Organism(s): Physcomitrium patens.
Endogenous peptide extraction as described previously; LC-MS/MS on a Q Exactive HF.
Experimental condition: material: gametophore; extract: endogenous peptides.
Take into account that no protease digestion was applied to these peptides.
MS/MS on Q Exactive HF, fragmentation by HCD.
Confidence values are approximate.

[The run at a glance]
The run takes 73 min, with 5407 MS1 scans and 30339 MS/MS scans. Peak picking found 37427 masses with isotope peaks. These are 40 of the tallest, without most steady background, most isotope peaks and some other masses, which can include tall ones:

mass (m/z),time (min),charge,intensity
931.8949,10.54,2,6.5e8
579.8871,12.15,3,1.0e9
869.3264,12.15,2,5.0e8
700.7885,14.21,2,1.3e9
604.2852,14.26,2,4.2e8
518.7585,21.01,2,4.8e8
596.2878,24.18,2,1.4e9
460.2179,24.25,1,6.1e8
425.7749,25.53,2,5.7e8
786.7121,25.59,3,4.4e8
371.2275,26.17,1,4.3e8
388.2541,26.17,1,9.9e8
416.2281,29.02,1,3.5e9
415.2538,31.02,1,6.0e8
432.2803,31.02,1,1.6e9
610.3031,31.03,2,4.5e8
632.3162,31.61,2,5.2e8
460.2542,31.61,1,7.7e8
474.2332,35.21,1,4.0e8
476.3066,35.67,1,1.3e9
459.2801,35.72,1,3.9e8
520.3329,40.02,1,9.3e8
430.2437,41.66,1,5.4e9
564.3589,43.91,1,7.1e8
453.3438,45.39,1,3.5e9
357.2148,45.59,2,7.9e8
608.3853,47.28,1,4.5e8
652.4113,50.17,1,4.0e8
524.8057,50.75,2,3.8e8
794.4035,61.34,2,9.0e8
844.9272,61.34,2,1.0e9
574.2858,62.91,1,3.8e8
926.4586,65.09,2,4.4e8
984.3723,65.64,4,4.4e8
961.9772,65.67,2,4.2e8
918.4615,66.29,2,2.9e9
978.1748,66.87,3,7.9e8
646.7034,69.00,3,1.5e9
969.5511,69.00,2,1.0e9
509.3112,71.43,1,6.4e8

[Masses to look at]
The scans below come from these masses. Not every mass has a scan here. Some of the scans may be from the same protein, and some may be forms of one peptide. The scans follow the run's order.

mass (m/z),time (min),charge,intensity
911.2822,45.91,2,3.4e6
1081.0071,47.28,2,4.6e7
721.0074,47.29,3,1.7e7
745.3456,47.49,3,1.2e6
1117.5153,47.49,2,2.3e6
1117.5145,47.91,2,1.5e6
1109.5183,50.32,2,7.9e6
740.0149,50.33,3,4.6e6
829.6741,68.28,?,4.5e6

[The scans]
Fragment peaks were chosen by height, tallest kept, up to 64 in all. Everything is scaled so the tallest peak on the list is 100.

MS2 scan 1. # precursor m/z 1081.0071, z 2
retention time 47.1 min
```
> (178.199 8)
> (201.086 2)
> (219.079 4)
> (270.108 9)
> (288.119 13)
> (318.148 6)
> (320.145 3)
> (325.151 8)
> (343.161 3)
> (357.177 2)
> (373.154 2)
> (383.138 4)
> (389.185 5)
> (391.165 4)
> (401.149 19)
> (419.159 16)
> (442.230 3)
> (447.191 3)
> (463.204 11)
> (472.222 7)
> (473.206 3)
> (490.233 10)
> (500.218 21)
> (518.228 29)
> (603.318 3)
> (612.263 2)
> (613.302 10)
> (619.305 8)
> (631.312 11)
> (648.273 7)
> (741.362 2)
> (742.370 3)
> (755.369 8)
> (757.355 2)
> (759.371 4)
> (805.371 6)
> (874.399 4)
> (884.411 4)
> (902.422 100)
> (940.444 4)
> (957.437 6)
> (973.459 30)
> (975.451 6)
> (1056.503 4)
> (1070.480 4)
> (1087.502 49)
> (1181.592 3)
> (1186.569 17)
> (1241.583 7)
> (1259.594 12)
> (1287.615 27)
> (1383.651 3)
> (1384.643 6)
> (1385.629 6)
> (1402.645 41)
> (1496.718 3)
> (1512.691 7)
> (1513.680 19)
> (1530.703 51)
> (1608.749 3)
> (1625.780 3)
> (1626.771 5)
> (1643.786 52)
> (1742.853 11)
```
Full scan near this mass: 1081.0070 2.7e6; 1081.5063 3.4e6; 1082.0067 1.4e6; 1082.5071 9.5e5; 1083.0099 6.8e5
Ranked matches:
- EASMVIQDTVNAPGERISDE	99%
Source protein: Uncharacterized protein (LOC112285801, A9SSU4)
Peaks accounted for: 201.09: b2 | 219.08: int(SM) | 270.11: b3-H2O | 288.12: b3 | 318.15: int(SMV) | 357.18: int(IQD) | 389.19: int(ASMV) | 391.17: a4 | 401.15: b4-H2O | 419.16: b4 | 463.20: y4 | 490.23: a5 | 500.22: b5-H2O | 518.23: b5 | 603.32: a6 | 613.30: b6-H2O | 619.31: y5 | 631.31: b6 | 741.36: b7-H2O | 759.37: b7 | 805.37: y7 | 874.40: b8 | 884.41: y8-H2O | 902.42: y8 | 957.44: b9-H2O | 973.46: y9 | 975.45: b9 | 1056.50: b10-H2O | 1070.48: y10-NH3 | 1087.50: y10 | 1186.57: y11 | 1241.58: b12-H2O | 1259.59: b12 | 1287.62: y12 | 1384.64: y13-H2O | 1385.63: y13-NH3 | 1402.65: y13 | 1512.69: y14-H2O | 1513.68: y14-NH3 | 1530.70: y14 | 1625.78: y15-H2O | 1626.77: y15-NH3 | 1643.79: y15 | 1742.85: y16

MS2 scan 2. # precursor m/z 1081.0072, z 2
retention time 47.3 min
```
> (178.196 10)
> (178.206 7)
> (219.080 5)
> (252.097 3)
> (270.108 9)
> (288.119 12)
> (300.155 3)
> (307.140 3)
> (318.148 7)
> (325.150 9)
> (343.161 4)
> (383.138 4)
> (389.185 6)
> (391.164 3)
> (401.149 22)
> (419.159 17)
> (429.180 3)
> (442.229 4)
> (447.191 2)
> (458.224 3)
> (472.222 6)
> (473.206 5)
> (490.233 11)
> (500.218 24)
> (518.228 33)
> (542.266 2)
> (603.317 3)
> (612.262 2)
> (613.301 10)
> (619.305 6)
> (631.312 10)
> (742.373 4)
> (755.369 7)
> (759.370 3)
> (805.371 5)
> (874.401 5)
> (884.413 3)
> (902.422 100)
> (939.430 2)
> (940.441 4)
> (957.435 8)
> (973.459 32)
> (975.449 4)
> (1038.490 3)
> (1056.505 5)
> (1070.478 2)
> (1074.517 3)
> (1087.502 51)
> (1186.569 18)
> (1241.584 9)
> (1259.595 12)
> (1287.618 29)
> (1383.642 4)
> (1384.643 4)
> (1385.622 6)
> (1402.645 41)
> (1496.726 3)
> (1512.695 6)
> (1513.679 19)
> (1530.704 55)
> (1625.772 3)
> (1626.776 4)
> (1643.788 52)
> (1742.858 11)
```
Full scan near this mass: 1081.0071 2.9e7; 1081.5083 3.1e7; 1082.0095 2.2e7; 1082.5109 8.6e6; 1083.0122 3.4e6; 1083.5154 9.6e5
The same precursor as scan 1 and at about the same time. The peaks in common include that scan's y9, y10, y11, y12, y13, y14, y15 and y16.
Ranked matches:
- EASMVIQDTVNAPGERISDE	99%
Source protein: Uncharacterized protein (LOC112285801, A9SSU4)
Peaks accounted for: 219.08: int(SM) | 270.11: b3-H2O | 288.12: b3 | 318.15: int(SMV) | 389.19: int(ASMV) | 391.16: a4 | 401.15: b4-H2O | 419.16: b4 | 458.22: int(IQDT) | 490.23: a5 | 500.22: b5-H2O | 518.23: b5 | 603.32: a6 | 613.30: b6-H2O | 619.31: y5 | 631.31: b6 | 759.37: b7 | 805.37: y7 | 874.40: b8 | 884.41: y8-H2O | 902.42: y8 | 957.44: b9-H2O | 973.46: y9 | 975.45: b9 | 1056.51: b10-H2O | 1070.48: y10-NH3 | 1074.52: b10 | 1087.50: y10 | 1186.57: y11 | 1241.58: b12-H2O | 1259.60: b12 | 1287.62: y12 | 1384.64: y13-H2O | 1385.62: y13-NH3 | 1402.65: y13 | 1512.70: y14-H2O | 1513.68: y14-NH3 | 1530.70: y14 | 1625.77: y15-H2O | 1626.78: y15-NH3 | 1643.79: y15 | 1742.86: y16

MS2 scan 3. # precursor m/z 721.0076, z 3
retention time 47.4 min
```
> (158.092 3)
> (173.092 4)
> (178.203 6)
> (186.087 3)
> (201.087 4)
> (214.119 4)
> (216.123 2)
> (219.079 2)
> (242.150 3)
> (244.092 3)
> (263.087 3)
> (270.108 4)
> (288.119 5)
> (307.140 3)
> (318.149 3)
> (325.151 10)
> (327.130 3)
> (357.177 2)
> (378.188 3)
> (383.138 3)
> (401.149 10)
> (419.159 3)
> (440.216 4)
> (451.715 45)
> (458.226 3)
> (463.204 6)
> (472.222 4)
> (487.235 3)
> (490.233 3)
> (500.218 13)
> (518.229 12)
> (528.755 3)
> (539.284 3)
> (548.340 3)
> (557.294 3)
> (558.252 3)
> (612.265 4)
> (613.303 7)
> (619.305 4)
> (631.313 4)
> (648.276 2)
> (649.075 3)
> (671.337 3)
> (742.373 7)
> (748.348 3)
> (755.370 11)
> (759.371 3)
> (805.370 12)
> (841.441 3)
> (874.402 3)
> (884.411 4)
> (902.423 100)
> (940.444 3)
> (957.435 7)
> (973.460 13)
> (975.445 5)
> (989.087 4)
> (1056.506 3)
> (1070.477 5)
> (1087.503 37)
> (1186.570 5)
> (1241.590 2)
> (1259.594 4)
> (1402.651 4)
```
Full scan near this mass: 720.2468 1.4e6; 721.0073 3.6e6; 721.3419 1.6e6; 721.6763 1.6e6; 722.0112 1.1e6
The same neutral mass as scan 2, in a different charge state and at about the same time. Shared peaks include scan 2's b12, y5, y7, y8, y9, y10, y11 and y13.
Ranked matches:
- EASMVIQDTVNAPGERISDE	99%
Source protein: Uncharacterized protein (LOC112285801, A9SSU4)
Peaks accounted for: 158.09: int(NA-CO) | 173.09: a2 | 186.09: int(NA) | 201.09: b2 | 214.12: int(VN) | 219.08: int(SM) | 242.15: int(IQ) | 244.09: int(QD) | 263.09: y2 | 270.11: b3-H2O | 288.12: b3 | 318.15: int(SMV) | 357.18: int(IQD) | 401.15: b4-H2O | 419.16: b4 | 451.72: y8^2 | 458.23: int(IQDT) | 463.20: y4 | 487.24: y9^2 | 490.23: a5 | 500.22: b5-H2O | 518.23: b5 | 613.30: b6-H2O | 619.31: y5 | 631.31: b6 | 748.35: y6 | 759.37: b7 | 805.37: y7 | 874.40: b8 | 884.41: y8-H2O | 902.42: y8 | 957.44: b9-H2O | 973.46: y9 | 975.45: b9 | 1056.51: b10-H2O | 1070.48: y10-NH3 | 1087.50: y10 | 1186.57: y11 | 1241.59: b12-H2O | 1259.59: b12 | 1402.65: y13

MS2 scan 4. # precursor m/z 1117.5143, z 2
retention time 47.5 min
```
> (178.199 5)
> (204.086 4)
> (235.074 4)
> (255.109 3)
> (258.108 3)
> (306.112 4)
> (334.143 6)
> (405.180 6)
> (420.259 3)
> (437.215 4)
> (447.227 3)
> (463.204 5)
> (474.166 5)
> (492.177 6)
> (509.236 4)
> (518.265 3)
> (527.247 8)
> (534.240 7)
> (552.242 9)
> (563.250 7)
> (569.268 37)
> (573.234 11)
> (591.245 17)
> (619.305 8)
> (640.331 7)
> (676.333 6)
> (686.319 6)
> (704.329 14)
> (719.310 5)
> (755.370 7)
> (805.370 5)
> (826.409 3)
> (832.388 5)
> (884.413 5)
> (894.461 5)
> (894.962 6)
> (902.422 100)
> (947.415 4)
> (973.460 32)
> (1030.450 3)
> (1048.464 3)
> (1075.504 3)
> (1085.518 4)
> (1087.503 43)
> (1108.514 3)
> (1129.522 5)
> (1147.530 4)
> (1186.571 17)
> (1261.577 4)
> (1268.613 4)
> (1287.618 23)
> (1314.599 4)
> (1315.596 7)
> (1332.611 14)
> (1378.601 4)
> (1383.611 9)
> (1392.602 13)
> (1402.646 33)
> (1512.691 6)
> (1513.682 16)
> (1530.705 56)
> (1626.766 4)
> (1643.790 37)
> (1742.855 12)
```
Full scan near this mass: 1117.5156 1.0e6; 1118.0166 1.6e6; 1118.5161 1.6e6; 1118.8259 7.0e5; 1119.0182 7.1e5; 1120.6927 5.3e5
Compared with scan 3, this peptide measures about 73.01 Da heavier. Shared peaks include that scan's y4, y5, y7, y8, y9, y10, y11 and y13. Moved by the same mass: scan 3's b4 to 492.18 (b5 here), b5 to 591.25 (b6 here), b6 to 704.33 (b7 here), b7 to 832.39 (b8 here), b8 to 947.42 (b9 here).
Ranked matches:
- GEASM[+15.9949]VIQDTVNAPGERISDE	99%
Source protein: Uncharacterized protein (LOC112285801, A9SSU4)
Peaks accounted for: 235.07: int(SM[+15.9949]) | 258.11: b3 | 306.11: int(ASM[+15.9949]) | 334.14: int(SM[+15.9949]V) | 405.18: int(ASM[+15.9949]V) | 447.23: int(SM[+15.9949]VI) | 463.20: y4 | 474.17: b5-H2O | 492.18: b5 | 527.25: b6-CH4SO | 563.25: a6 | 573.23: b6-H2O | 591.25: b6 | 619.31: y5 | 640.33: b7-CH4SO | 676.33: a7 | 686.32: b7-H2O | 704.33: b7 | 805.37: y7 | 832.39: b8 | 884.41: y8-H2O | 902.42: y8 | 947.42: b9 | 973.46: y9 | 1030.45: b10-H2O | 1048.46: b10 | 1085.52: parent-CH4SO^2 | 1087.50: y10 | 1108.51: parent-H2O^2 | 1129.52: b11-H2O | 1147.53: b11 | 1186.57: y11 | 1261.58: b12 | 1268.61: b13-CH4SO | 1287.62: y12 | 1314.60: b13-H2O | 1315.60: b13-NH3 | 1332.61: b13 | 1402.65: y13 | 1512.69: y14-H2O | 1513.68: y14-NH3 | 1530.71: y14 | 1626.77: y15-NH3 | 1643.79: y15 | 1742.86: y16

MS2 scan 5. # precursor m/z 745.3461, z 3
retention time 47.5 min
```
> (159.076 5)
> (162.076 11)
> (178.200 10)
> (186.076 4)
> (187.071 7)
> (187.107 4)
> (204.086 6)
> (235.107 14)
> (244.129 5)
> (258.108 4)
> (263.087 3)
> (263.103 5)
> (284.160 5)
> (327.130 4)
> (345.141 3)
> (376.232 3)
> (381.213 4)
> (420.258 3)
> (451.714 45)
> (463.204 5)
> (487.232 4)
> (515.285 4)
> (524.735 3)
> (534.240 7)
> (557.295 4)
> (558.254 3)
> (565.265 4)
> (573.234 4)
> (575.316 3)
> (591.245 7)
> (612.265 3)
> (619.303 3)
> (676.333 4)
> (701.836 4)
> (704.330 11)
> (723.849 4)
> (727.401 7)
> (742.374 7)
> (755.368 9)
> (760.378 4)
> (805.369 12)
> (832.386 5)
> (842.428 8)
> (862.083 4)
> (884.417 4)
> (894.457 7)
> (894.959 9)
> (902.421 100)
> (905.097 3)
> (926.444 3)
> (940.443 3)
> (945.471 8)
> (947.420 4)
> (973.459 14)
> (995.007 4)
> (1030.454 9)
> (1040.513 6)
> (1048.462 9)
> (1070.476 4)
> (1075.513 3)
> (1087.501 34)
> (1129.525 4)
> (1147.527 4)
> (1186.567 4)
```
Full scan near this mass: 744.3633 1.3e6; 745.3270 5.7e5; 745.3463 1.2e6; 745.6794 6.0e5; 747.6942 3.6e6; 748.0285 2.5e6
Same neutral mass as scan 4, at another charge and at about the same time. Shared peaks include that scan's b11, y4, y5, y7, y8, y9, y10 and y11.
Ranked matches:
- GEASM[+15.9949]VIQDTVNAPGERISDE	99%
Source protein: Uncharacterized protein (LOC112285801, A9SSU4)
Peaks accounted for: 159.08: a2 | 187.07: b2 | 258.11: b3 | 263.09: y2 | 327.13: b4-H2O | 345.14: b4 | 451.71: y8^2 | 463.20: y4 | 487.23: y9^2 | 573.23: b6-H2O | 591.25: b6 | 619.30: y5 | 676.33: a7 | 704.33: b7 | 805.37: y7 | 832.39: b8 | 884.42: y8-H2O | 902.42: y8 | 947.42: b9 | 973.46: y9 | 1030.45: b10-H2O | 1048.46: b10 | 1070.48: y10-NH3 | 1087.50: y10 | 1129.53: b11-H2O | 1147.53: b11 | 1186.57: y11

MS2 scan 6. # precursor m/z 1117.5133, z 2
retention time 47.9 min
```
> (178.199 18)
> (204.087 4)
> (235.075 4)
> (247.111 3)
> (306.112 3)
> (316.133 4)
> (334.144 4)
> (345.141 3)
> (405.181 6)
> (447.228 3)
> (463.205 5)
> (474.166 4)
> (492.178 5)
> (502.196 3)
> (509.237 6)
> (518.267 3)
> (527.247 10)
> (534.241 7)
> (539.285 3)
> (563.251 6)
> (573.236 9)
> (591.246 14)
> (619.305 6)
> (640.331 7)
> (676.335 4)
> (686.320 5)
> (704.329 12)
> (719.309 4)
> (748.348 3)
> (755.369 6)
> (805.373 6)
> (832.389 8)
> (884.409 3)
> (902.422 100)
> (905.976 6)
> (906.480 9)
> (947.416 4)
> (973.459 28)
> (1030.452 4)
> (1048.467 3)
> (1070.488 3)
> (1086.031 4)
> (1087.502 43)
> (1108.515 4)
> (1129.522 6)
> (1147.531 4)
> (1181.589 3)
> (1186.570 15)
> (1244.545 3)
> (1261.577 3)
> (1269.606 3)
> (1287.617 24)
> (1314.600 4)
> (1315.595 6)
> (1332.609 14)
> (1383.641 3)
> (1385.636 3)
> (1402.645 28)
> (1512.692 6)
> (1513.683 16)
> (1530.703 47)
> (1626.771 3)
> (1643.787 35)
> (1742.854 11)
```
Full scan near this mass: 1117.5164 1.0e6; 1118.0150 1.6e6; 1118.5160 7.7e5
Same precursor as scan 4 and at about the same time. Shared peaks include scan 4's y9, y10, y11, y12, y13, y14, y15 and y16.
Ranked matches:
- GEASM[+15.9949]VIQDTVNAPGERISDE	99%
Source protein: Uncharacterized protein (LOC112285801, A9SSU4)
Peaks accounted for: 235.08: int(SM[+15.9949]) | 247.11: int(M[+15.9949]V) | 306.11: int(ASM[+15.9949]) | 316.13: int(SM[+15.9949]V-H2O) | 334.14: int(SM[+15.9949]V) | 345.14: b4 | 405.18: int(ASM[+15.9949]V) | 447.23: int(SM[+15.9949]VI) | 463.21: y4 | 474.17: b5-H2O | 492.18: b5 | 527.25: b6-CH4SO | 563.25: a6 | 573.24: b6-H2O | 591.25: b6 | 619.31: y5 | 640.33: b7-CH4SO | 676.34: a7 | 686.32: b7-H2O | 704.33: b7 | 748.35: y6 | 805.37: y7 | 832.39: b8 | 884.41: y8-H2O | 902.42: y8 | 947.42: b9 | 973.46: y9 | 1030.45: b10-H2O | 1048.47: b10 | 1087.50: y10 | 1108.52: parent-H2O^2 | 1129.52: b11-H2O | 1147.53: b11 | 1186.57: y11 | 1244.55: b12-NH3 | 1261.58: b12 | 1269.61: y12-H2O | 1287.62: y12 | 1314.60: b13-H2O | 1315.60: b13-NH3 | 1332.61: b13 | 1402.65: y13 | 1512.69: y14-H2O | 1513.68: y14-NH3 | 1530.70: y14 | 1626.77: y15-NH3 | 1643.79: y15 | 1742.85: y16

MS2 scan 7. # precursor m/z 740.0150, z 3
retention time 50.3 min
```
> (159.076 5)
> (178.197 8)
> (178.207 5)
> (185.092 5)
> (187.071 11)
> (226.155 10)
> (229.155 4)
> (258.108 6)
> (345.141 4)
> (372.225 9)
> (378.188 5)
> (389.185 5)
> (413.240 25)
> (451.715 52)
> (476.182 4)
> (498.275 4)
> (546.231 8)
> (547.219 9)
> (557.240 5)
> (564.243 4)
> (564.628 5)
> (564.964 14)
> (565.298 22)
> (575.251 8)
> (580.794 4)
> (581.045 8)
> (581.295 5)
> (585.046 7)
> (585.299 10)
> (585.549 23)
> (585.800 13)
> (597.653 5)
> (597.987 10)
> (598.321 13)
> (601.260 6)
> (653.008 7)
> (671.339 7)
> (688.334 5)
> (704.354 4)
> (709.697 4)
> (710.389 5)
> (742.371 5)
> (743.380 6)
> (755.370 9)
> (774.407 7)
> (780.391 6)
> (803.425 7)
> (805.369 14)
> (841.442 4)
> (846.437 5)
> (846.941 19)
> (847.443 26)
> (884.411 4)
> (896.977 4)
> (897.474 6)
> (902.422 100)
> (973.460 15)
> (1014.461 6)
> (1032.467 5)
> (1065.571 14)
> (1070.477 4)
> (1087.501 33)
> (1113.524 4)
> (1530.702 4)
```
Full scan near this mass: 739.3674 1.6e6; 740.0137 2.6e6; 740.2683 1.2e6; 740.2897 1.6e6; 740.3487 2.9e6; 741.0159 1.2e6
Against scan 6, the neutral mass is about 15.99 Da lighter. Shared peaks include scan 6's b4, y7, y8, y9, y10 and y14. Shifted by that mass: scan 6's b5 to 476.18, b6 to 575.25, b7 to 688.33, b10 to 1032.47.
Ranked matches:
- GEASMVIQDTVNAPGERISDE	99%
Source protein: Uncharacterized protein (LOC112285801, A9SSU4)
Peaks accounted for: 159.08: a2 | 187.07: b2 | 258.11: b3 | 345.14: b4 | 389.19: int(ASMV) | 451.72: y8^2 | 476.18: b5 | 557.24: b6-H2O | 575.25: b6 | 688.33: b7 | 805.37: y7 | 884.41: y8-H2O | 902.42: y8 | 973.46: y9 | 1014.46: b10-H2O | 1032.47: b10 | 1070.48: y10-NH3 | 1087.50: y10 | 1113.52: b11-H2O | 1530.70: y14

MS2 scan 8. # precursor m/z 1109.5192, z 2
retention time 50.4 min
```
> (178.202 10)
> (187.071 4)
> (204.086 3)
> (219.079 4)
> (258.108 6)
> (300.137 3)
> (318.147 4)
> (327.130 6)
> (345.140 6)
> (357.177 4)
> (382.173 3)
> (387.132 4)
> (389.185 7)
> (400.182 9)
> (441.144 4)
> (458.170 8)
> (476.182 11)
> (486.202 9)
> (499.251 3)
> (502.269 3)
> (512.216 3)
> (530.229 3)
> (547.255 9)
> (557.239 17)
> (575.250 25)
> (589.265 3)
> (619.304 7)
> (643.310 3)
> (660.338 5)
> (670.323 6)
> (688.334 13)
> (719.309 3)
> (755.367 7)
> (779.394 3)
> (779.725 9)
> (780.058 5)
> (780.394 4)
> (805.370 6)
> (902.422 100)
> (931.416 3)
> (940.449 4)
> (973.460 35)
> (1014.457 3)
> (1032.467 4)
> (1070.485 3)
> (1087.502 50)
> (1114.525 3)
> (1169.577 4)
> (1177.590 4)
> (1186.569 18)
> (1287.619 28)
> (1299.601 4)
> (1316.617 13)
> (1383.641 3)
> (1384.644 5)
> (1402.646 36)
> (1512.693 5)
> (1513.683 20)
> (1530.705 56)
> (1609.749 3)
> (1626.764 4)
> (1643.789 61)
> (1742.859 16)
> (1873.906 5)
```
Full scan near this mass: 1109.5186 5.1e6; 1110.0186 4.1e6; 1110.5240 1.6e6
Same neutral mass as scan 7, in a different charge state and at about the same time. The peaks in common include that scan's b6, b7, b10, y7, y8, y9, y10 and y14.
Ranked matches:
- GEASMVIQDTVNAPGERISDE	99%
Source protein: Uncharacterized protein (LOC112285801, A9SSU4)
Peaks accounted for: 187.07: b2 | 219.08: int(SM) | 258.11: b3 | 300.14: int(SMV-H2O) | 318.15: int(SMV) | 327.13: b4-H2O | 345.14: b4 | 357.18: int(IQD) | 389.19: int(ASMV) | 458.17: b5-H2O | 476.18: b5 | 547.26: a6 | 557.24: b6-H2O | 575.25: b6 | 619.30: y5 | 660.34: a7 | 670.32: b7-H2O | 688.33: b7 | 805.37: y7 | 902.42: y8 | 931.42: b9 | 973.46: y9 | 1014.46: b10-H2O | 1032.47: b10 | 1070.49: y10-NH3 | 1087.50: y10 | 1186.57: y11 | 1287.62: y12 | 1299.60: b13-NH3 | 1316.62: b13 | 1384.64: y13-H2O | 1402.65: y13 | 1512.69: y14-H2O | 1513.68: y14-NH3 | 1530.71: y14 | 1626.76: y15-NH3 | 1643.79: y15 | 1742.86: y16 | 1873.91: y17

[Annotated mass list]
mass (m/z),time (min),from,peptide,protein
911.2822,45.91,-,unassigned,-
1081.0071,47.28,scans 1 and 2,EASMVIQDTVNAPGERISDE,Uncharacterized protein (A9SSU4)
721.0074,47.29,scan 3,EASMVIQDTVNAPGERISDE,Uncharacterized protein (A9SSU4)
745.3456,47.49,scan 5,GEASM[+15.9949]VIQDTVNAPGERISDE,Uncharacterized protein (A9SSU4)
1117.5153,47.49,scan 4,GEASM[+15.9949]VIQDTVNAPGERISDE,Uncharacterized protein (A9SSU4)
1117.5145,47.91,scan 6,GEASM[+15.9949]VIQDTVNAPGERISDE,Uncharacterized protein (A9SSU4)
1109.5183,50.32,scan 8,GEASMVIQDTVNAPGERISDE,Uncharacterized protein (A9SSU4)
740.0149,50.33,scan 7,GEASMVIQDTVNAPGERISDE,Uncharacterized protein (A9SSU4)
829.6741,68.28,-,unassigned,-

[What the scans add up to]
- Scans 1, 2, 3, 4, 5, 6, 7 and 8: 2 peptides of Uncharacterized protein (LOC112285801, A9SSU4). These scans cover residues 615-635 of its 635 residues.